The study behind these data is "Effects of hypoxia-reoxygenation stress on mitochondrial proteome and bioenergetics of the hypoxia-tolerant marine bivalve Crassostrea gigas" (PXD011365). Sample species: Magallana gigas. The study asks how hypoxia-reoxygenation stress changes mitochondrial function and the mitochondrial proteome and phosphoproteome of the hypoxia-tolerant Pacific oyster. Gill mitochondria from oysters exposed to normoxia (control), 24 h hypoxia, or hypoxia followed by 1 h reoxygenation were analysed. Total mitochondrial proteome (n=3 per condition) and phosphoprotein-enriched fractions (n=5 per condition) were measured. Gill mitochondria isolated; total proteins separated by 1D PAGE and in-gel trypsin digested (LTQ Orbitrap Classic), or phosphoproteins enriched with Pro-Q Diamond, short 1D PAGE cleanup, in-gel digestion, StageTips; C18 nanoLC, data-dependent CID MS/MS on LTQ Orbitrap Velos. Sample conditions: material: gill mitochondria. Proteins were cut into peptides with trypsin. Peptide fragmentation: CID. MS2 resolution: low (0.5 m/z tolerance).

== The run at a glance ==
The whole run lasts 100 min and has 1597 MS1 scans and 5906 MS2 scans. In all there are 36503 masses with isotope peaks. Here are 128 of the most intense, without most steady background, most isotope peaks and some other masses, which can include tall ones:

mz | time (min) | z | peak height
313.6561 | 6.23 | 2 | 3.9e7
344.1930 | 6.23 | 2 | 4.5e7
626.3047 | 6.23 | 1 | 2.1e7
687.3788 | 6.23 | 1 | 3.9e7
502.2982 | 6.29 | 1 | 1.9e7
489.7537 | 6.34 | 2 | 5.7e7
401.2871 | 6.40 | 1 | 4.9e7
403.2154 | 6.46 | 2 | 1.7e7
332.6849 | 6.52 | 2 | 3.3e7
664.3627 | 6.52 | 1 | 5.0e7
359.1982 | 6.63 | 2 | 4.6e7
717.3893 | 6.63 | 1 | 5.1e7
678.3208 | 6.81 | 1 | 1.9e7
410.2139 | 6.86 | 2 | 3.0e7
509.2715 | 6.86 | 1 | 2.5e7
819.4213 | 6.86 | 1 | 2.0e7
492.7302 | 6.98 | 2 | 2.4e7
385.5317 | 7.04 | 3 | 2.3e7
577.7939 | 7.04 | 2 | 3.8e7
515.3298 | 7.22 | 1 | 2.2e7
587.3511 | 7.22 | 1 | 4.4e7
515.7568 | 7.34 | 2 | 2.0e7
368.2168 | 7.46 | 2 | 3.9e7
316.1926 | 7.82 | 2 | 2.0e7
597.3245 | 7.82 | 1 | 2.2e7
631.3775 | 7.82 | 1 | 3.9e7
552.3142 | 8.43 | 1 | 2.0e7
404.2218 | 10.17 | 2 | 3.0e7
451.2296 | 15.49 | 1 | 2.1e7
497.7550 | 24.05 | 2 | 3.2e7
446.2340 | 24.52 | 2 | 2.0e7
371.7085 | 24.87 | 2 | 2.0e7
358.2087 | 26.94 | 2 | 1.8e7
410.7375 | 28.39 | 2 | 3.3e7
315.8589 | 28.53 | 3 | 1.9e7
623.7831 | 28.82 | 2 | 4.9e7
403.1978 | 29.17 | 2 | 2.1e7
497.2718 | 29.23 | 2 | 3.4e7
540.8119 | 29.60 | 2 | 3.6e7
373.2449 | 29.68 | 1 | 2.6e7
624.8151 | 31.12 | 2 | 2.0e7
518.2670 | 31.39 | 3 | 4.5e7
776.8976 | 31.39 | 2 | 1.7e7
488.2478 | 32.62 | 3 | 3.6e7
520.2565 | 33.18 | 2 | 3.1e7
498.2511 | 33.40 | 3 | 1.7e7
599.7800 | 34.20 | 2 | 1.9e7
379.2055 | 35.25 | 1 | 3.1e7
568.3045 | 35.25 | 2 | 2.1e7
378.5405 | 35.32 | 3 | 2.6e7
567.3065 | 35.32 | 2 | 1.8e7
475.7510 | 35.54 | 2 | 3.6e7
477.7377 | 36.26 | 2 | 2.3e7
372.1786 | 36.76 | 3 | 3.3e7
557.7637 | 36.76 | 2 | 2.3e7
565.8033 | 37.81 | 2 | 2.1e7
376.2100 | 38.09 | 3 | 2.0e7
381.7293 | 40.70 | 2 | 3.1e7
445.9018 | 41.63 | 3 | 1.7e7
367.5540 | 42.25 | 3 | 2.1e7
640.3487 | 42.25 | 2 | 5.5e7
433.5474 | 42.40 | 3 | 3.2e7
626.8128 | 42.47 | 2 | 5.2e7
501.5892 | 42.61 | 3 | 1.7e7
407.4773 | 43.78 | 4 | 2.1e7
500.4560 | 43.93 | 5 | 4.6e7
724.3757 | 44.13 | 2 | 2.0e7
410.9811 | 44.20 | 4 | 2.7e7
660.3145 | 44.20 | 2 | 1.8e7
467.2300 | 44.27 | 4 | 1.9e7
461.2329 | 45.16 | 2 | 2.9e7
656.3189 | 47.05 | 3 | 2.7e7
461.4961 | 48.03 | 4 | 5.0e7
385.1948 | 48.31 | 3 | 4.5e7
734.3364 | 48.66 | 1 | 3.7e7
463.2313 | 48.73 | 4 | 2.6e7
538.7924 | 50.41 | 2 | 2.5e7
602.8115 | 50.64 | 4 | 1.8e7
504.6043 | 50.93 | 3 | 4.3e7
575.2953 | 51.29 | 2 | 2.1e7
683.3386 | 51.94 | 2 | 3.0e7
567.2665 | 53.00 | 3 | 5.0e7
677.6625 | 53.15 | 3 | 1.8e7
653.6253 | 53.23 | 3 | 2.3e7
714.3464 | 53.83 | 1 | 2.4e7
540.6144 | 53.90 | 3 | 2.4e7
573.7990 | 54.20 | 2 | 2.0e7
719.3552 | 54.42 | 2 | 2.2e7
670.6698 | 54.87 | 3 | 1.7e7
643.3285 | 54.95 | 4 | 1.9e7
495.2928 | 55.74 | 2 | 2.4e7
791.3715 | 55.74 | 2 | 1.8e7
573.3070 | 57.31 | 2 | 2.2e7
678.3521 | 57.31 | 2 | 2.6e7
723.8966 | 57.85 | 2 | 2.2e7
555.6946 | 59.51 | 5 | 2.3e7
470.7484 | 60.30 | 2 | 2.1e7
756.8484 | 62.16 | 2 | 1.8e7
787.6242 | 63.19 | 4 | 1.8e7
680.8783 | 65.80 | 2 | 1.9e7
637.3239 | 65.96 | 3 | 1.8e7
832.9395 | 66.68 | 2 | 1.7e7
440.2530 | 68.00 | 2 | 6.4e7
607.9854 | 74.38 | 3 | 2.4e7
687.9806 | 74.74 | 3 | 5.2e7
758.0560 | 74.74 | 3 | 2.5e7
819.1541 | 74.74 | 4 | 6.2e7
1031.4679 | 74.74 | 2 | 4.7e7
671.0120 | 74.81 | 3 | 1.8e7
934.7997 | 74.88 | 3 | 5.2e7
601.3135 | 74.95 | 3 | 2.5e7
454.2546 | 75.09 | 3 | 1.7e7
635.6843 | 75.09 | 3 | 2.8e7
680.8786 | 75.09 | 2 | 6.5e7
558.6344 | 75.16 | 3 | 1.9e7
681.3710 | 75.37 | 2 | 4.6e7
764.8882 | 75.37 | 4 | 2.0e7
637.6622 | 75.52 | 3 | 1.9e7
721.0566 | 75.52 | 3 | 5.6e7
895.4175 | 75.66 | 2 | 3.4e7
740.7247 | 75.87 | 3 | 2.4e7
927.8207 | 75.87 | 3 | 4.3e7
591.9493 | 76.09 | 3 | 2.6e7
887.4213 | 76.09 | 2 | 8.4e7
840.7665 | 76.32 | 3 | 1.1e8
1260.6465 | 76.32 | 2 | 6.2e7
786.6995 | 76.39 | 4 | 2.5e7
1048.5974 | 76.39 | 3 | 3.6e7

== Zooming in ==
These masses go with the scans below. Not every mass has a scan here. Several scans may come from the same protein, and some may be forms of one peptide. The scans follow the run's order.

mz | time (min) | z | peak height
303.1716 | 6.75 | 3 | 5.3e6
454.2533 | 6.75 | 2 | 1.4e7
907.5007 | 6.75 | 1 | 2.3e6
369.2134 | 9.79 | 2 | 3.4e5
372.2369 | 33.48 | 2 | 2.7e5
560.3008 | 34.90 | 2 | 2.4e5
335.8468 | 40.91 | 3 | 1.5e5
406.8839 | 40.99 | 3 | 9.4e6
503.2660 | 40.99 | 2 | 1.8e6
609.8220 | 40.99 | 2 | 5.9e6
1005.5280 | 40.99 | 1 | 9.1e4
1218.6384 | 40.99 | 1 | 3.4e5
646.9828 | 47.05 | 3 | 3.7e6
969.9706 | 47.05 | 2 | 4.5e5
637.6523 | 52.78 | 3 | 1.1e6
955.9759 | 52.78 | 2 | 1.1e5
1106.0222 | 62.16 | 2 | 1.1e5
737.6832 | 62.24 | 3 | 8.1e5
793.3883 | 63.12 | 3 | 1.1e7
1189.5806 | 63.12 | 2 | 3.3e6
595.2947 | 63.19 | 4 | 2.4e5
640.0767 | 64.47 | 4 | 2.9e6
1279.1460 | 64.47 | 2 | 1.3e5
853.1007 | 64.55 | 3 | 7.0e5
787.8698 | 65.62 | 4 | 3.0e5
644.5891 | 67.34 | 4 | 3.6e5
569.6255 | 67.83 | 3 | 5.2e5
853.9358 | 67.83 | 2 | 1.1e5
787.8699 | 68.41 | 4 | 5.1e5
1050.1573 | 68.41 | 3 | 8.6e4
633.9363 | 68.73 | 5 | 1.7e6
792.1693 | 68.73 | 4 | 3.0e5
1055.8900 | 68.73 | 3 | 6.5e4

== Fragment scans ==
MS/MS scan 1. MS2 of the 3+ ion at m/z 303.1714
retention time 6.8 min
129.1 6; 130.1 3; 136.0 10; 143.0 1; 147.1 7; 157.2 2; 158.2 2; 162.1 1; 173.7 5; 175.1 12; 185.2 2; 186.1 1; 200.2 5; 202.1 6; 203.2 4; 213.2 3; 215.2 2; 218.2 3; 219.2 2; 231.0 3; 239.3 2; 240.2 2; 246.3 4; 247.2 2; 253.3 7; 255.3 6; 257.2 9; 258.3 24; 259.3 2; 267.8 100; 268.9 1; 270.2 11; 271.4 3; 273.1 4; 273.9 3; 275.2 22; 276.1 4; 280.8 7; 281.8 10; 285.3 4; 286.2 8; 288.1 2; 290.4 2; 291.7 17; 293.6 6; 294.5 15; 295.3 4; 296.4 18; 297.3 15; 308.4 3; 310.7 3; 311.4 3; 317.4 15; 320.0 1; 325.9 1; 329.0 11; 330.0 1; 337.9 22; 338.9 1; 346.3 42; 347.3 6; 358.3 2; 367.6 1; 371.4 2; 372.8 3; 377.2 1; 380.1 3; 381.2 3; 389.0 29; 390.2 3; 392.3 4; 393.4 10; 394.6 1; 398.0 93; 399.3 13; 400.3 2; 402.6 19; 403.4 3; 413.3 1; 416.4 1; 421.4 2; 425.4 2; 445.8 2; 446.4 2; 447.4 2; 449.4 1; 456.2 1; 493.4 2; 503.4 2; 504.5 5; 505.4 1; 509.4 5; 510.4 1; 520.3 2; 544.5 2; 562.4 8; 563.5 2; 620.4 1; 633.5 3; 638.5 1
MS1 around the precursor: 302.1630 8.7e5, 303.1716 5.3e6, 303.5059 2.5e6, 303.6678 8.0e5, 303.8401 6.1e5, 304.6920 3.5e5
Possible identities:
#1 IREYAQK [0.99]
Protein: ATP synthase-coupling factor 6, mitochondrial (A0A8W8L2N3, Magallana gigas)
Marked peaks:
mz,ion
398.0,y6²⁺
346.3,y3
389.0,y6-H2O²⁺
275.2,y2
317.4,b5²⁺
399.3,b3
270.2,b2
281.8,b4²⁺
257.2,y2-H2O
562.4,b4
509.4,y4
400.3,b3 13C
563.5,b4 13C
510.4,y4 13C

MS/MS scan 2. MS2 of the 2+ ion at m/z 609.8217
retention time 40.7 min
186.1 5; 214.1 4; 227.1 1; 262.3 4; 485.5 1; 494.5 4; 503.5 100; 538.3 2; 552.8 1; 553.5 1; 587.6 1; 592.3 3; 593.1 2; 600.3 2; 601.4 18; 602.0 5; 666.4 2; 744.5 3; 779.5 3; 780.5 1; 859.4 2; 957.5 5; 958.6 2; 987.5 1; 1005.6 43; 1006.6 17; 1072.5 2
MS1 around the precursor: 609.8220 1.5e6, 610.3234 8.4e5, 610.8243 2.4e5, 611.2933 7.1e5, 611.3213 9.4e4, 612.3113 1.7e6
Possible identities:
#1 NVPELKFEDK [0.99]
Protein: ATP synthase-coupling factor 6, mitochondrial (A0A8W8L2N3, Magallana gigas)
Marked peaks:
mz,ion
503.5,y8²⁺
1005.6,y8
1006.6,y8 13C
957.5,b8
186.1,a2
494.5,y8-H2O²⁺
262.3,y2
214.1,b2
779.5,y6
958.6,b8 13C
538.3,y4
987.5,y8-H2O
780.5,y6 13C

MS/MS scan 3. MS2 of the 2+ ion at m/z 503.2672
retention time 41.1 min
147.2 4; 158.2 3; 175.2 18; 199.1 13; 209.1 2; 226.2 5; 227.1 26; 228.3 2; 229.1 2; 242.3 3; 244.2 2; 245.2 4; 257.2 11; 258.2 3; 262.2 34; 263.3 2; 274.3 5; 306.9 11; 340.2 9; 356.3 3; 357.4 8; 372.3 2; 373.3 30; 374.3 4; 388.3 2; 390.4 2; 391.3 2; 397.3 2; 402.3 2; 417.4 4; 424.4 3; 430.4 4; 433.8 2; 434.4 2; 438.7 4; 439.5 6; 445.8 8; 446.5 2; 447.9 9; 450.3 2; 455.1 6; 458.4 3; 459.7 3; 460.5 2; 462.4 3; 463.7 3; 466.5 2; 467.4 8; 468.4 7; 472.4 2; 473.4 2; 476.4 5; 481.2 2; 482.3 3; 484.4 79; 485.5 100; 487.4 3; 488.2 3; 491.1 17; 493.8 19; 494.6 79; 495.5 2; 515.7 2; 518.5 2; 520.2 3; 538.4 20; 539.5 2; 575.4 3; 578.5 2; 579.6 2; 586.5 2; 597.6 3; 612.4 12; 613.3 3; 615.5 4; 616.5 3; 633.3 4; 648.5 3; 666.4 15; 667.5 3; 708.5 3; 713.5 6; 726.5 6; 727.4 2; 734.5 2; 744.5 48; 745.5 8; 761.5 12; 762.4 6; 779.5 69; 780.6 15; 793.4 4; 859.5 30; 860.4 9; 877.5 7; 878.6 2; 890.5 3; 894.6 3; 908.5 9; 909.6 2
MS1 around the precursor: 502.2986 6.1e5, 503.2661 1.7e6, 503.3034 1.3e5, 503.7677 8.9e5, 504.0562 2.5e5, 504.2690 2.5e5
Compared with scan 2, this peptide measures about 213.11 Da lighter. The two peak together, so the shorter may have broken off the longer in the ion source. Recurring here: that scan's y2, y4 and y6. Shifted by that mass: that scan's b8 to 744.5 (b6 here).
Possible identities:
#1 PELKFEDK [0.99]
Protein: ATP synthase-coupling factor 6, mitochondrial (A0A8W8L2N3, Magallana gigas)
Marked peaks:
mz,ion
494.6,p-H2O²⁺
779.5,y6
744.5,b6
262.2,y2
859.5,b7
227.1,b2
538.4,y4
780.6,y6 13C
666.4,y5
199.1,a2
761.5,y6-H2O
860.4,b7 13C
340.2,b3
908.5,y7
445.8,y7-H2O²⁺
745.5,b6 13C
726.5,b6-H2O
147.2,y1
615.5,b5
648.5,y5-H2O
667.5,y5 13C
890.5,y7-H2O
520.2,y4-H2O
244.2,y2-H2O
391.3,y3
539.5,y4 13C
450.3,b4-H2O
909.6,y7 13C

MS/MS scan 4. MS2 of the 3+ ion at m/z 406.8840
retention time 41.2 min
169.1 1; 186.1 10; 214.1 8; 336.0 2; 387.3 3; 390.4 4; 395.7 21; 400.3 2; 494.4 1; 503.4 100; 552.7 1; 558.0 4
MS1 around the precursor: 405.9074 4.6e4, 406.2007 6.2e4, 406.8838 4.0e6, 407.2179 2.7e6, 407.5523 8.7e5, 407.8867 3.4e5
Possible identities:
#1 NVPELKFEDK [0.90]
Protein: ATP synthase-coupling factor 6, mitochondrial (A0A8W8L2N3, Magallana gigas)
Marked peaks:
mz,ion
503.4,y8²⁺
186.1,a2
214.1,b2
390.4,y6²⁺

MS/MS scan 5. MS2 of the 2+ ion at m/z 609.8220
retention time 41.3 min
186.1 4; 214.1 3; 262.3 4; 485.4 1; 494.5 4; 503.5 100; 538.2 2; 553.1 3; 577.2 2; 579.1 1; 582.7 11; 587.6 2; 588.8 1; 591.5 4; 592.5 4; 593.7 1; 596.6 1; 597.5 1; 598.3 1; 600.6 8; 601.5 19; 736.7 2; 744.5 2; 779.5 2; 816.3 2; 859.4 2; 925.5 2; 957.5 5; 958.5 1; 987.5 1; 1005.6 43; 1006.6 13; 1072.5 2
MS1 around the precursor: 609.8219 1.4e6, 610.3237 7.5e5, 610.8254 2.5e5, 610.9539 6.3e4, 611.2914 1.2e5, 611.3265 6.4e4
Same precursor as scan 2. Recurring here: that scan's b2, b8, y2, y4, y6, y8 and y8²⁺.
Possible identities:
#1 NVPELKFEDK [0.99]
Protein: ATP synthase-coupling factor 6, mitochondrial (A0A8W8L2N3, Magallana gigas)
Marked peaks:
mz,ion
503.5,y8²⁺
1005.6,y8
1006.6,y8 13C
957.5,b8
262.3,y2
186.1,a2
214.1,b2
553.1,b5
1072.5,b9
779.5,y6
538.2,y4
958.5,b8 13C

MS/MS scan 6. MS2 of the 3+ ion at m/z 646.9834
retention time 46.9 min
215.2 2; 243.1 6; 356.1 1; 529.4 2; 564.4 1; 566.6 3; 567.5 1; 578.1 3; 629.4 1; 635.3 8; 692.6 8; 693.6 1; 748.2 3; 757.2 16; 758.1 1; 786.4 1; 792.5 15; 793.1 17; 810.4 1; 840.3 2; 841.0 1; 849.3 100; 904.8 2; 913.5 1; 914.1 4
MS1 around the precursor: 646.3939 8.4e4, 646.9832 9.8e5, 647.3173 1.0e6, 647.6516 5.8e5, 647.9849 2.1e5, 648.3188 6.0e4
Possible identities:
#1 IELAEDNPHNLEFNQR [0.99]
Protein: ATP synthase-coupling factor 6, mitochondrial (A0A8W8L2N3, Magallana gigas)
Marked peaks:
mz,ion
849.3,y14²⁺
757.2,y12²⁺
792.5,y13²⁺
692.6,y11²⁺
635.3,y10²⁺
243.1,b2
566.6,y14³⁺
578.1,y9²⁺
215.2,a2

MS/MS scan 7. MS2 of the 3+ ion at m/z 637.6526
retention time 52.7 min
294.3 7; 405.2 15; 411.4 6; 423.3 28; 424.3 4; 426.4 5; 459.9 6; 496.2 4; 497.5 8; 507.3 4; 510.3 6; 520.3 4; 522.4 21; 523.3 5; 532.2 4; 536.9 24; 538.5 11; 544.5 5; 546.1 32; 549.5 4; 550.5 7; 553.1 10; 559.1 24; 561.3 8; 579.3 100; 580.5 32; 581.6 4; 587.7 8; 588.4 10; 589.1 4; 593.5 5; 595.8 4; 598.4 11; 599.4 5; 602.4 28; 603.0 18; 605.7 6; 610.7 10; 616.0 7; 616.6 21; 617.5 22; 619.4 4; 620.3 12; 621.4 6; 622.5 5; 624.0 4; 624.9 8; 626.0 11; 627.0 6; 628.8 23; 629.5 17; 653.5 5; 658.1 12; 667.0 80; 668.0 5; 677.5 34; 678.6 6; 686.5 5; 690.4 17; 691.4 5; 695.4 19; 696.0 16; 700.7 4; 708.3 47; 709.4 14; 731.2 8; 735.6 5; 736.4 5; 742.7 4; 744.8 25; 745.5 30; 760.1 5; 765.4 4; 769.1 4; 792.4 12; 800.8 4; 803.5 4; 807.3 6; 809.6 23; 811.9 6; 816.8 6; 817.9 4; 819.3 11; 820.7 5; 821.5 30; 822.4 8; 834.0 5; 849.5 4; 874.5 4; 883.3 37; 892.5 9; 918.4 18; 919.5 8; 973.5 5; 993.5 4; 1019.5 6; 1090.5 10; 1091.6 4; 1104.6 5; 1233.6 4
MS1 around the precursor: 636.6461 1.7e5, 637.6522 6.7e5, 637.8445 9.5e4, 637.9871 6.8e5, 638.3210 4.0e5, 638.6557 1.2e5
Possible identities:
#1 FEDKAVEVTALEGVEM[Oxidation]K [0.99]
Protein: ATP synthase-coupling factor 6, mitochondrial (A0A8W8L2N3, Magallana gigas)
Marked peaks:
mz,ion
579.3,y5
667.0,b12²⁺
708.3,y6
883.3,b16²⁺
546.1,b10²⁺
580.5,y5 13C
821.5,y7
423.3,y3
602.4,b11²⁺ or y11-H2O²⁺
744.8,b14²⁺
536.9,b10-H2O²⁺
809.6,b15²⁺
522.4,y4
695.4,b13²⁺
918.4,b8
690.4,b6
405.2,y3-H2O
709.4,y6 13C
658.1,b12-H2O²⁺
819.3,b7
1090.5,b10
892.5,y8
919.5,b8 13C
822.4,y7 13C
561.3,y5-H2O
497.5,y9²⁺
294.3,y2
510.3,b9²⁺
1019.5,b9
459.9,b8²⁺
523.3,y4 13C
1091.6,b10 13C
993.5,y9
424.3,y3 13C
520.3,b4
803.5,y7-H2O

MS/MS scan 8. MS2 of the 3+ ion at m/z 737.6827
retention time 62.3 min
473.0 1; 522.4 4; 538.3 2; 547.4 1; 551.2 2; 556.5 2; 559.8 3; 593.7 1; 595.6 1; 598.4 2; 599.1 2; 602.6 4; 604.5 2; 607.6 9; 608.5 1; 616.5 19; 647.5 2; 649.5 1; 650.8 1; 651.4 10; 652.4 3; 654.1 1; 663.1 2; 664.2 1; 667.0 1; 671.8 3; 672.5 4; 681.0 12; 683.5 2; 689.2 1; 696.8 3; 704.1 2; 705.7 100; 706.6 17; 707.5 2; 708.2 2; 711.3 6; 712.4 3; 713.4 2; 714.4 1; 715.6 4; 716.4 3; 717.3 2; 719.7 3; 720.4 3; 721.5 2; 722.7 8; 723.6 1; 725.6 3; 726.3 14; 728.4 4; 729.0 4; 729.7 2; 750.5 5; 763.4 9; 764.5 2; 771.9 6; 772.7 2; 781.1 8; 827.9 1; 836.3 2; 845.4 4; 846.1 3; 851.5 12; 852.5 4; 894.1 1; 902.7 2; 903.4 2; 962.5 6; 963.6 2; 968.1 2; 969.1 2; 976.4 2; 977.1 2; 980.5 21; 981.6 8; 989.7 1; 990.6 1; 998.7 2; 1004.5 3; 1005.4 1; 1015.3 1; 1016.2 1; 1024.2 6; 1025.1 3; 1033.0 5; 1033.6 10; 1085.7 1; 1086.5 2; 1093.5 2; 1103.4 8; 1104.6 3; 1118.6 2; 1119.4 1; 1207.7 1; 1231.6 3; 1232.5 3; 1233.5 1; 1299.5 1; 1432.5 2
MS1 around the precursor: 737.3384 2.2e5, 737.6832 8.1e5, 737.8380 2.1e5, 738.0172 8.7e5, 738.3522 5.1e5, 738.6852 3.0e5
Possible identities:
#1 KSPSSGDESENIETVEDFIK [0.99]
Protein: Uncharacterized protein (A0A8W8JEW8, Magallana gigas)
Marked peaks:
mz,ion
980.5,y8
616.5,b12²⁺
851.5,y7
681.0,b13²⁺
651.4,y5
607.6,b12-H2O²⁺ or b12-NH3²⁺
781.1,b15²⁺
981.6,y8 13C
962.5,y8-H2O
750.5,y6
522.4,y4
845.4,b16²⁺
852.5,y7 13C
559.8,b11²⁺
1004.5,b10
652.4,y5 13C
1231.6,b12
1118.6,b11
998.7,y18²⁺
1119.4,b11 13C
1005.4,b10 13C

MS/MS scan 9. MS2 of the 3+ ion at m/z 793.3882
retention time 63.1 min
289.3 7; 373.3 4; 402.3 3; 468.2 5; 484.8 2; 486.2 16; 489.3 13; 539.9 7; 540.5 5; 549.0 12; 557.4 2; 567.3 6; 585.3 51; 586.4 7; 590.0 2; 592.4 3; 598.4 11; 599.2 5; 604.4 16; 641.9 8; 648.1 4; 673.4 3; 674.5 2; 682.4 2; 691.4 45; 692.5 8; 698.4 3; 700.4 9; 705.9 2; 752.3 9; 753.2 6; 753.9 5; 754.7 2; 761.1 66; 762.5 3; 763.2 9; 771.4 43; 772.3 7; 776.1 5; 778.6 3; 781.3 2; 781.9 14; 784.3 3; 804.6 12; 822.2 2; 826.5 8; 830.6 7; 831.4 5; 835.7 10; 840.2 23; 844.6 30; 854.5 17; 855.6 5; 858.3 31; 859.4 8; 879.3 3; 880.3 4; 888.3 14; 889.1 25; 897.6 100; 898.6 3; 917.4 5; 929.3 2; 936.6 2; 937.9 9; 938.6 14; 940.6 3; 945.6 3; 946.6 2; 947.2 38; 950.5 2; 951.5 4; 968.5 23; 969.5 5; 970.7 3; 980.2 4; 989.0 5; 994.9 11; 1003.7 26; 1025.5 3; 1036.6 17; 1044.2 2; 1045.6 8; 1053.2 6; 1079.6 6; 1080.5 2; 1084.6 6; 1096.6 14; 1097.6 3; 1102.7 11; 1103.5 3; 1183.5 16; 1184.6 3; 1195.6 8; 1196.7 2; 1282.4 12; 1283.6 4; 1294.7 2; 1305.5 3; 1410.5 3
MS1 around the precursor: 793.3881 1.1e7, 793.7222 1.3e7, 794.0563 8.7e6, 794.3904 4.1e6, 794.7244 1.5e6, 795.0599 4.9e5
Possible identities:
#1 SGEVLVDASPEVVQNYSDSLNR [0.99]
Protein: ATP synthase-coupling factor 6, mitochondrial (A0A8W8L2N3, Magallana gigas)
Marked peaks:
mz,ion
897.6,y16²⁺
761.1,y13²⁺
585.3,b6
691.4,y6
771.4,b8
947.2,y17²⁺
858.3,b9
844.6,b16²⁺
1003.7,y18²⁺
968.5,y8
840.2,y15²⁺
854.5,y7
1036.6,b20-H2O²⁺
486.2,b5
1183.5,b12
604.4,y5
888.3,b17²⁺
1096.6,y9
489.3,y4
549.0,y9²⁺
804.6,y14²⁺
1102.7,b21²⁺
598.4,y10²⁺
835.7,b16-H2O²⁺
763.2,b15²⁺
700.4,b7
1195.6,y10
692.5,y6 13C
1045.6,b20²⁺
859.4,b9 13C
641.9,b13²⁺
772.3,b8 13C
289.3,y2
1053.2,y19²⁺
567.3,b6-H2O
1084.6,b11
969.5,y8 13C
989.0,b19²⁺
855.6,y7 13C
373.3,b4
673.4,y6-H2O
1184.6,b12 13C
1097.6,y9 13C
945.6,b18²⁺
402.3,y3
1196.7,y10 13C
1294.7,y11
705.9,b14²⁺
674.5,y6-H2O 13C

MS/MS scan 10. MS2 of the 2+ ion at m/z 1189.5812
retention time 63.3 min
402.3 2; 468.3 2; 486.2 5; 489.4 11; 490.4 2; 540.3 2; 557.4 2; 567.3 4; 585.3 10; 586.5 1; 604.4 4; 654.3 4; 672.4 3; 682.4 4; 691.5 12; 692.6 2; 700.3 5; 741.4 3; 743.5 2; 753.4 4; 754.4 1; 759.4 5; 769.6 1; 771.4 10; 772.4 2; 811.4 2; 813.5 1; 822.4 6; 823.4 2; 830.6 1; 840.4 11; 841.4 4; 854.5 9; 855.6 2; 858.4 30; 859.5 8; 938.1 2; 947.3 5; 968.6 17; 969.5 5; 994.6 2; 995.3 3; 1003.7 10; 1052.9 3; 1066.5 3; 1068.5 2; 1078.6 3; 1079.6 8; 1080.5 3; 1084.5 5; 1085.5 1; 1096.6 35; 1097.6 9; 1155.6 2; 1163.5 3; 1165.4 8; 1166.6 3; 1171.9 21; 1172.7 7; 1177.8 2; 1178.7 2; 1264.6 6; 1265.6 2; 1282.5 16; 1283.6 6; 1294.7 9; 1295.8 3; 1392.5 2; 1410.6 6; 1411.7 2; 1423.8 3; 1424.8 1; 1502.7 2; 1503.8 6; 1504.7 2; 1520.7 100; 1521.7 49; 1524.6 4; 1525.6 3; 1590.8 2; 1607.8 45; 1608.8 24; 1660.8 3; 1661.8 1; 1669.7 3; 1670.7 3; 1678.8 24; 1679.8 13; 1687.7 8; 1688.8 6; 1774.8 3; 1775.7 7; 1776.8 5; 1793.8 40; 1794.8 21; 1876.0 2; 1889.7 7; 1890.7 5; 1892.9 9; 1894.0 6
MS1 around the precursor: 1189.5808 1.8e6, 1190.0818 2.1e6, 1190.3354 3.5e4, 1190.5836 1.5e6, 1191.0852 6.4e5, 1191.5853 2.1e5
The same neutral mass as scan 9, at another charge and at about the same time. The peaks in common include scan 9's y5, y6, y7, y8, y9, y11, y18²⁺ and y19²⁺.
Possible identities:
#1 SGEVLVDASPEVVQNYSDSLNR [0.99]
Protein: ATP synthase-coupling factor 6, mitochondrial (A0A8W8L2N3, Magallana gigas)
Marked peaks:
mz,ion
1520.7,y13
1521.7,y13 13C
1607.8,y14
1793.8,y16
1096.6,y9
858.4,b9
1608.8,y14 13C
1678.8,y15
1794.8,y16 13C
968.6,y8
1679.8,y15 13C
691.5,y6
489.4,y4
840.4,b9-H2O
1003.7,y18²⁺
771.4,b8
585.3,b6
1294.7,y11
854.5,y7
1892.9,y17
1097.6,y9 13C
1079.6,y9-NH3
1687.7,b16
859.5,b9 13C
1889.7,b18
1775.7,y16-H2O
1410.6,b14
1688.8,b16 13C
1264.6,b13-H2O
1894.0,y17 13C
700.3,b7
969.5,y8 13C
1084.5,b11
486.2,b5
1890.7,b18 13C
604.4,y5
567.3,b6-H2O
753.4,b8-H2O
1524.6,b15
682.4,b7-H2O
1078.6,y9-H2O
1660.8,y15-H2O
1080.5,y9-NH3 13C
1774.8,b17
1423.8,y12
1295.8,y11 13C
672.4,a7
1052.9,y19²⁺
1066.5,b11-H2O
1669.7,b16-H2O
1525.6,b15 13C
468.3,b5-H2O
1411.7,b14 13C
1590.8,y14-NH3
1502.7,y13-H2O
1265.6,b13-H2O 13C
772.4,b8 13C
855.6,y7 13C
692.6,y6 13C
490.4,y4 13C
586.5,b6 13C
754.4,b8-H2O 13C
1085.5,b11 13C
1424.8,y12 13C

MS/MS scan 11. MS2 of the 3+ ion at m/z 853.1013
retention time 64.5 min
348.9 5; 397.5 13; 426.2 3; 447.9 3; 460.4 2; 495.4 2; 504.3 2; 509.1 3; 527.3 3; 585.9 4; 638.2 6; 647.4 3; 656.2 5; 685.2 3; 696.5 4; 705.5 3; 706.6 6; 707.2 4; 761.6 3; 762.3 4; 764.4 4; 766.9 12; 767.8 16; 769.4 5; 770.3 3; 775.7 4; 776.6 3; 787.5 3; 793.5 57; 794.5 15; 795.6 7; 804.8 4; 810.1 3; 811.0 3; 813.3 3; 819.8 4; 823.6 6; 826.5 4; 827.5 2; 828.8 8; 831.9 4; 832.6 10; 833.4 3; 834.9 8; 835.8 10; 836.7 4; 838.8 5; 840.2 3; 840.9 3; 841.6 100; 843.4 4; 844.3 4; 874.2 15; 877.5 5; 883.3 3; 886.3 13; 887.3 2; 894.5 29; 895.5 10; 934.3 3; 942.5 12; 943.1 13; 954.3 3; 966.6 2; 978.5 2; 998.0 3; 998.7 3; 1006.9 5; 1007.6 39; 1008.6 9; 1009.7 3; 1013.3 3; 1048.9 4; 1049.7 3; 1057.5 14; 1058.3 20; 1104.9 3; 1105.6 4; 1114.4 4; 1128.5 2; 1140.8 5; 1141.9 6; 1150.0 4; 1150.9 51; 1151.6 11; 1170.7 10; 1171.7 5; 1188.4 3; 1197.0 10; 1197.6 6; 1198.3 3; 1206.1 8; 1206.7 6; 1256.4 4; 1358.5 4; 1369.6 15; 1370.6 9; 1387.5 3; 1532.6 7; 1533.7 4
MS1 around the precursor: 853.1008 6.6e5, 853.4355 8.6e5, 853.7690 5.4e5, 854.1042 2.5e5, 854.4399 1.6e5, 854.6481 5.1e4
Possible identities:
#1 EQWTELDEDKLYLTPHVEAIK [0.99]
Protein: Cytochrome b-c1 complex subunit 7 (A0A8W8MRJ6, Magallana gigas)
Marked peaks:
mz,ion
793.5,y7
1150.9,y19²⁺
1007.6,y9
894.5,y8
767.8,y19³⁺ or b12-NH3²⁺
794.5,y7 13C
874.2,b14-H2O²⁺
1369.6,b11-H2O
1057.5,y18²⁺
886.3,y15²⁺
397.5,y7²⁺
766.9,b12-H2O²⁺ or b19³⁺
942.5,y16²⁺
895.5,y8 13C
1197.0,b20-H2O²⁺
832.6,b13²⁺
1170.7,y10
1008.6,y9 13C
1370.6,b11-H2O 13C
828.8,y14²⁺
706.6,y12²⁺
1171.7,y10 13C
769.4,b6-H2O
696.5,y6
585.9,y10²⁺
787.5,b6
527.3,b4-H2O
1387.5,b11
426.2,b3-H2O
460.4,y4

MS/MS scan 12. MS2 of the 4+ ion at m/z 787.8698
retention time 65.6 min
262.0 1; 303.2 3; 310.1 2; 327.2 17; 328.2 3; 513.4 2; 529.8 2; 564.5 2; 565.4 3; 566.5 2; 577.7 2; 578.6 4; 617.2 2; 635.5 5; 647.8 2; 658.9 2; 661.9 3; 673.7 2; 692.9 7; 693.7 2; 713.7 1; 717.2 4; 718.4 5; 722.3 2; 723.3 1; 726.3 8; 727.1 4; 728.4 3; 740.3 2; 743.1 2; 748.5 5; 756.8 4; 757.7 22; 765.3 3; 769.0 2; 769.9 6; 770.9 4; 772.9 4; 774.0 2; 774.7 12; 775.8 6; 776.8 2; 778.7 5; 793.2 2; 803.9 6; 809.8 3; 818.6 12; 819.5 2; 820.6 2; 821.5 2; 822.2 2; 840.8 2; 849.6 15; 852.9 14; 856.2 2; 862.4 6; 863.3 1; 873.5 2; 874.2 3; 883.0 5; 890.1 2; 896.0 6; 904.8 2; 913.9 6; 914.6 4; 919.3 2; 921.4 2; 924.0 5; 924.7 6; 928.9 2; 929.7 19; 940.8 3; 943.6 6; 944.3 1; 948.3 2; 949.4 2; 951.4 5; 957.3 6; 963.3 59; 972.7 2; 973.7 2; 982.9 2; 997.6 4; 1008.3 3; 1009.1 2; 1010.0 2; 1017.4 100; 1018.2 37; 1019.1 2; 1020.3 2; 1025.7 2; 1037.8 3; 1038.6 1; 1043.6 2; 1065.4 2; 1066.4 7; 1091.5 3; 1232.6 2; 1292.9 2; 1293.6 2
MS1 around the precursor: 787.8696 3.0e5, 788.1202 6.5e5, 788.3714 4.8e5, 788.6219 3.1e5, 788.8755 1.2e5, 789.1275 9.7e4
Possible identities:
#1 NFTTEFPEDKIELAEDNPHN[Deamidated]LEFNQR [0.60]
#2 NFTTEFPEDKIELAEDNPHNLEFN[Deamidated]QR [0.30]
Protein: ATP synthase-coupling factor 6, mitochondrial (A0A8W8L2N3, Magallana gigas)
Marked peaks (top candidate):
mz,ion
963.3,y24³⁺
757.7,y12²⁺
929.7,y23³⁺
849.6,y14²⁺
852.9,y21³⁺
818.6,b14²⁺
774.7,b13-NH3²⁺
913.9,y15²⁺
883.0,b15²⁺
997.6,b17²⁺
303.2,y2
921.4,y7

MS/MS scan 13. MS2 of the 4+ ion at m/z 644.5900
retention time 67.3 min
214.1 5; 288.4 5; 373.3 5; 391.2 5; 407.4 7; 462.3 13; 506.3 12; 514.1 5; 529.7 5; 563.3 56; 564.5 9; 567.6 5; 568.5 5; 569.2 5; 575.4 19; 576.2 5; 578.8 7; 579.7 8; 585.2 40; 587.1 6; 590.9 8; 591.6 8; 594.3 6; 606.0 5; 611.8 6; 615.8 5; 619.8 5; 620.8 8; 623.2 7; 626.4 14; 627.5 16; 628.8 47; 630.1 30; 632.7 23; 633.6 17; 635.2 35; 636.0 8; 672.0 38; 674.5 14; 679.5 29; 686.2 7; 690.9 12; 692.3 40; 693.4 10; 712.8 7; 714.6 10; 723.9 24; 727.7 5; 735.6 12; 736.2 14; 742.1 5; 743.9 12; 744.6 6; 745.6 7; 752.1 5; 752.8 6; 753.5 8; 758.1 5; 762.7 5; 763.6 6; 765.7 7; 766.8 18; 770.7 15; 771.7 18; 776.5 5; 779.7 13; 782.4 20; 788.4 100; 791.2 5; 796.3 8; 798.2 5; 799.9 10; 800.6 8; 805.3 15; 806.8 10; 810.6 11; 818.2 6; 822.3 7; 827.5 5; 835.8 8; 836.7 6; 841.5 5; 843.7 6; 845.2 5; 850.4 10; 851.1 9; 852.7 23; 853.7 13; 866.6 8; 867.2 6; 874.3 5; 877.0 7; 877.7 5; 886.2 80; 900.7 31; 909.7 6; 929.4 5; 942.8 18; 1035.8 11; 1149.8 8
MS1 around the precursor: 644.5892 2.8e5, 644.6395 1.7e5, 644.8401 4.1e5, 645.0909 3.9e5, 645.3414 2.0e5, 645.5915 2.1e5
Possible identities:
#1 NVPELKFEDKAVEVTALEGVEMK [0.99]
Protein: ATP synthase-coupling factor 6, mitochondrial (A0A8W8L2N3, Magallana gigas)
Marked peaks:
mz,ion
788.4,y21³⁺ or y7-NH3
886.2,b16²⁺
563.3,y5
628.8,b17³⁺
692.3,y6
672.0,b18³⁺
679.5,y13-H2O²⁺
723.9,b20³⁺
632.7,y17³⁺
942.8,b17²⁺
627.5,b11-H2O²⁺
805.3,y7
690.9,b19³⁺
506.3,y4
1035.8,b19²⁺
850.4,b15²⁺
693.4,y6 13C
799.9,b14²⁺
564.5,y5 13C
1149.8,b21²⁺
214.1,b2

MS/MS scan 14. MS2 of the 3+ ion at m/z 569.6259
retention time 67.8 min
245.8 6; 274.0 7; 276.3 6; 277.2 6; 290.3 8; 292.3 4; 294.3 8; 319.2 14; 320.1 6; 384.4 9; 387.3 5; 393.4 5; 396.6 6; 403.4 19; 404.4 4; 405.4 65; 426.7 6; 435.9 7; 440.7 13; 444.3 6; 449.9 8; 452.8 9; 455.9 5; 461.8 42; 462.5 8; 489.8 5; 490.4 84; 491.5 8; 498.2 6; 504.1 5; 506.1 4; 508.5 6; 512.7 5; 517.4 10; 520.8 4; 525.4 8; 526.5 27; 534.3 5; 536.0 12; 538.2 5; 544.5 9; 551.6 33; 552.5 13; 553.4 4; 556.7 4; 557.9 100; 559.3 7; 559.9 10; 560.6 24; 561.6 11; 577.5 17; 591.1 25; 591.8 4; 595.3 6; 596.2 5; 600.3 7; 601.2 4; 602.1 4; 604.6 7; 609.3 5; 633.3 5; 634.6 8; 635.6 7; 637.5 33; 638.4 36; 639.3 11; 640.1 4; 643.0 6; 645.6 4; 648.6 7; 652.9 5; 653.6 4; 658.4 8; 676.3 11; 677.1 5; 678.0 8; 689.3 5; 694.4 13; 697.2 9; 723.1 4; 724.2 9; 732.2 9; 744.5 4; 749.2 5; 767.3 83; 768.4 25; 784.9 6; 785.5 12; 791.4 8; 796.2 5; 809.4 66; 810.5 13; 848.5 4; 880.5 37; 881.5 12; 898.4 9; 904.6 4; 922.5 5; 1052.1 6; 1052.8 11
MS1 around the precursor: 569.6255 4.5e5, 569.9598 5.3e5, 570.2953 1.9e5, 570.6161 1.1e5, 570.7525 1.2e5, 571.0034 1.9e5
Possible identities:
#1 EGDKILEIN[Deamidated]GFSLDR [0.99]
Protein: Synaptojanin-2-binding protein (A0A8W8HTQ7, Magallana gigas)
Marked peaks:
mz,ion
490.4,y4
767.3,b14²⁺
809.4,y7
405.4,y7²⁺
461.8,y8²⁺
638.4,b6-H2O
637.5,y5
526.5,y9²⁺
403.4,y3
810.5,y7 13C
694.4,y6
536.0,b10²⁺
785.5,b7
639.3,b6-H2O 13C
384.4,b7-H2O²⁺
898.4,b8
525.4,b5-H2O
491.5,y4 13C
290.3,y2
922.5,y8
404.4,y3 13C

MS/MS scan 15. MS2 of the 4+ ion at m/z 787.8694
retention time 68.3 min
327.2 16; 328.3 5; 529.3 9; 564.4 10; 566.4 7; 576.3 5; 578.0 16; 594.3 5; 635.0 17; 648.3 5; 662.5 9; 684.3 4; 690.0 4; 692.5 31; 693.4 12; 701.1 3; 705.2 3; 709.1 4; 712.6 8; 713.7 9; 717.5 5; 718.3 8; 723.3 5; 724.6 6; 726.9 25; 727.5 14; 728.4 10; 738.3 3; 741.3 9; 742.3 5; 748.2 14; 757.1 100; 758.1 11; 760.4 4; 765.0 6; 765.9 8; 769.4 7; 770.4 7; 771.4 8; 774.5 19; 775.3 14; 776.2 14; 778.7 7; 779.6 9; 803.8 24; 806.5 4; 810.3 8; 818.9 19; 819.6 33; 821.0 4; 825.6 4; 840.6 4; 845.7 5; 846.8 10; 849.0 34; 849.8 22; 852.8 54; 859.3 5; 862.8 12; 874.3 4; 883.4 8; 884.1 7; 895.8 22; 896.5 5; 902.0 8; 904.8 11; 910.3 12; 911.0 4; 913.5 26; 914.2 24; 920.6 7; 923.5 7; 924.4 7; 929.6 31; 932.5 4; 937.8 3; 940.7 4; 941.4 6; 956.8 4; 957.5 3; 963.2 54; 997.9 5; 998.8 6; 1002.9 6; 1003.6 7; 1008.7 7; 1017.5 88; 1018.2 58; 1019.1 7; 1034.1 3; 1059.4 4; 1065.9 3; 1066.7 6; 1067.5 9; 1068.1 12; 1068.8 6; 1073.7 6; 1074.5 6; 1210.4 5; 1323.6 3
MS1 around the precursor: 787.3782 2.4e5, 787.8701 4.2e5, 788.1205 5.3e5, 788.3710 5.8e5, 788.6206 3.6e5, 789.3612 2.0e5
Compared with scan 6, the neutral mass is about 1209.52 Da heavier. Recurring here: that scan's y9²⁺, y10²⁺, y11²⁺, y12²⁺ and y14²⁺.
Possible identities:
#1 N[Deamidated]FTTEFPEDKIELAEDNPHNLEFNQR [0.90]
Protein: ATP synthase-coupling factor 6, mitochondrial (A0A8W8L2N3, Magallana gigas)
Marked peaks:
mz,ion
757.1,y12²⁺
963.2,y24³⁺
852.8,y21³⁺
849.0,y14²⁺
692.5,y11²⁺
929.6,y23³⁺
913.5,y15²⁺
726.9,b12²⁺
803.8,y20³⁺
895.8,y22³⁺
774.5,b13-H2O²⁺
818.9,b14²⁺
635.0,y10²⁺
578.0,y9²⁺
862.8,b22³⁺
564.4,y4
529.3,y8²⁺
741.3,b6
662.5,b11²⁺
771.4,y19³⁺
883.4,b15²⁺
920.6,y7
723.3,b6-H2O
576.3,b5-H2O
997.9,b17²⁺
742.3,b6 13C
594.3,b5
806.5,y6
1034.1,y17²⁺
1323.6,b11

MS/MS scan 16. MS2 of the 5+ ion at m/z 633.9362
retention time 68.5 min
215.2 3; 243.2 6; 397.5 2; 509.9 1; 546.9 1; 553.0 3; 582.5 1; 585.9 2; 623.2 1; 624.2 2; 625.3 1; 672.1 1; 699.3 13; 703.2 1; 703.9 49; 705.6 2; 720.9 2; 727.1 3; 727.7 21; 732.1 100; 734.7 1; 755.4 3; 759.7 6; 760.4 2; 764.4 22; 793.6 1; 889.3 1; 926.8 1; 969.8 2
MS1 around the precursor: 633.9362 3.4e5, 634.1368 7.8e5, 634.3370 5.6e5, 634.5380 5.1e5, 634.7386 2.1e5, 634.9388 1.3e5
Possible identities:
#1 IELPREQWTELDEDKLYLTPHVEAIK [0.90]
Protein: Cytochrome b-c1 complex subunit 7 (A0A8W8MRJ6, Magallana gigas)
Marked peaks:
mz,ion
764.4,y13²⁺
699.3,y18-H2O³⁺
215.2,a2
553.0,y14³⁺
705.6,y18³⁺
397.5,y7²⁺

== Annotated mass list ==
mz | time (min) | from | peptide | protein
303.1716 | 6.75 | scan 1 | IREYAQK | ATP synthase-coupling factor 6, mitochondrial (A0A8W8L2N3)
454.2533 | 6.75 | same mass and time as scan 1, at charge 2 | IREYAQK | ATP synthase-coupling factor 6, mitochondrial (A0A8W8L2N3)
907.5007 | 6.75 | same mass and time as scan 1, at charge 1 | IREYAQK | ATP synthase-coupling factor 6, mitochondrial (A0A8W8L2N3)
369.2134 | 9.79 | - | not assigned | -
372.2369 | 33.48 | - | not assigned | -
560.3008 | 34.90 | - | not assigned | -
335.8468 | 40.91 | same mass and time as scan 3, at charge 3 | PELKFEDK | ATP synthase-coupling factor 6, mitochondrial (A0A8W8L2N3)
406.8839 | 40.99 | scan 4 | NVPELKFEDK | ATP synthase-coupling factor 6, mitochondrial (A0A8W8L2N3)
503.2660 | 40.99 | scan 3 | PELKFEDK | ATP synthase-coupling factor 6, mitochondrial (A0A8W8L2N3)
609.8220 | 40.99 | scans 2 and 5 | NVPELKFEDK | ATP synthase-coupling factor 6, mitochondrial (A0A8W8L2N3)
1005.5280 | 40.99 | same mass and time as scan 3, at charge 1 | PELKFEDK | ATP synthase-coupling factor 6, mitochondrial (A0A8W8L2N3)
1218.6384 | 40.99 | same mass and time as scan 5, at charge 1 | NVPELKFEDK | ATP synthase-coupling factor 6, mitochondrial (A0A8W8L2N3)
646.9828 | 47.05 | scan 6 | IELAEDNPHNLEFNQR | ATP synthase-coupling factor 6, mitochondrial (A0A8W8L2N3)
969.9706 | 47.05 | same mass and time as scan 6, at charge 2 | IELAEDNPHNLEFNQR | ATP synthase-coupling factor 6, mitochondrial (A0A8W8L2N3)
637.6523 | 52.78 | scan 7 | FEDKAVEVTALEGVEM[Oxidation]K | ATP synthase-coupling factor 6, mitochondrial (A0A8W8L2N3)
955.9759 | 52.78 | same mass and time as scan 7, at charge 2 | FEDKAVEVTALEGVEM[Oxidation]K | ATP synthase-coupling factor 6, mitochondrial (A0A8W8L2N3)
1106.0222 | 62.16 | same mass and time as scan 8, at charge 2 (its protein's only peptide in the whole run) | KSPSSGDESENIETVEDFIK | Uncharacterized protein (A0A8W8JEW8) (rests on one peptide)
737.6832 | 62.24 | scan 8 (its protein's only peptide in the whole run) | KSPSSGDESENIETVEDFIK | Uncharacterized protein (A0A8W8JEW8) (rests on one peptide)
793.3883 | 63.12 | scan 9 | SGEVLVDASPEVVQNYSDSLNR | ATP synthase-coupling factor 6, mitochondrial (A0A8W8L2N3)
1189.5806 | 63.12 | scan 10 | SGEVLVDASPEVVQNYSDSLNR | ATP synthase-coupling factor 6, mitochondrial (A0A8W8L2N3)
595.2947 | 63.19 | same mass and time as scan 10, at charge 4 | SGEVLVDASPEVVQNYSDSLNR | ATP synthase-coupling factor 6, mitochondrial (A0A8W8L2N3)
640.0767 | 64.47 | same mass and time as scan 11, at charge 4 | EQWTELDEDKLYLTPHVEAIK | Cytochrome b-c1 complex subunit 7 (A0A8W8MRJ6)
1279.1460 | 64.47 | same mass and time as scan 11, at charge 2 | EQWTELDEDKLYLTPHVEAIK | Cytochrome b-c1 complex subunit 7 (A0A8W8MRJ6)
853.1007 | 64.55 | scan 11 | EQWTELDEDKLYLTPHVEAIK | Cytochrome b-c1 complex subunit 7 (A0A8W8MRJ6)
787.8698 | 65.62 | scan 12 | NFTTEFPEDKIELAEDNPHN[Deamidated]LEFNQR (site uncertain) | ATP synthase-coupling factor 6, mitochondrial (A0A8W8L2N3)
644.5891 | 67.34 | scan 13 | NVPELKFEDKAVEVTALEGVEMK | ATP synthase-coupling factor 6, mitochondrial (A0A8W8L2N3)
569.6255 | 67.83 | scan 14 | EGDKILEIN[Deamidated]GFSLDR | Synaptojanin-2-binding protein (A0A8W8HTQ7)
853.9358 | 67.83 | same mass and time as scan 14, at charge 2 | EGDKILEIN[Deamidated]GFSLDR | Synaptojanin-2-binding protein (A0A8W8HTQ7)
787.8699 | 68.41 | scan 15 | N[Deamidated]FTTEFPEDKIELAEDNPHNLEFNQR | ATP synthase-coupling factor 6, mitochondrial (A0A8W8L2N3)
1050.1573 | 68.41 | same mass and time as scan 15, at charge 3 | N[Deamidated]FTTEFPEDKIELAEDNPHNLEFNQR | ATP synthase-coupling factor 6, mitochondrial (A0A8W8L2N3)
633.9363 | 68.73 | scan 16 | IELPREQWTELDEDKLYLTPHVEAIK | Cytochrome b-c1 complex subunit 7 (A0A8W8MRJ6)
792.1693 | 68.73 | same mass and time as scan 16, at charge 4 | IELPREQWTELDEDKLYLTPHVEAIK | Cytochrome b-c1 complex subunit 7 (A0A8W8MRJ6)
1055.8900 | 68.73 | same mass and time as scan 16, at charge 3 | IELPREQWTELDEDKLYLTPHVEAIK | Cytochrome b-c1 complex subunit 7 (A0A8W8MRJ6)

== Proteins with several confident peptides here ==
- Scans 1, 2, 3, 4, 5, 6, 7, 9, 10, 12, 13 and 15: 8 peptides of ATP synthase-coupling factor 6, mitochondrial (A0A8W8L2N3, Magallana gigas). These scans cover residues 58-64, 70-91 and 105-153 of its 173 residues.
- Scans 11 and 16: 2 peptides of Cytochrome b-c1 complex subunit 7 (A0A8W8MRJ6, Magallana gigas). These scans cover residues 76-101 of its 114 residues.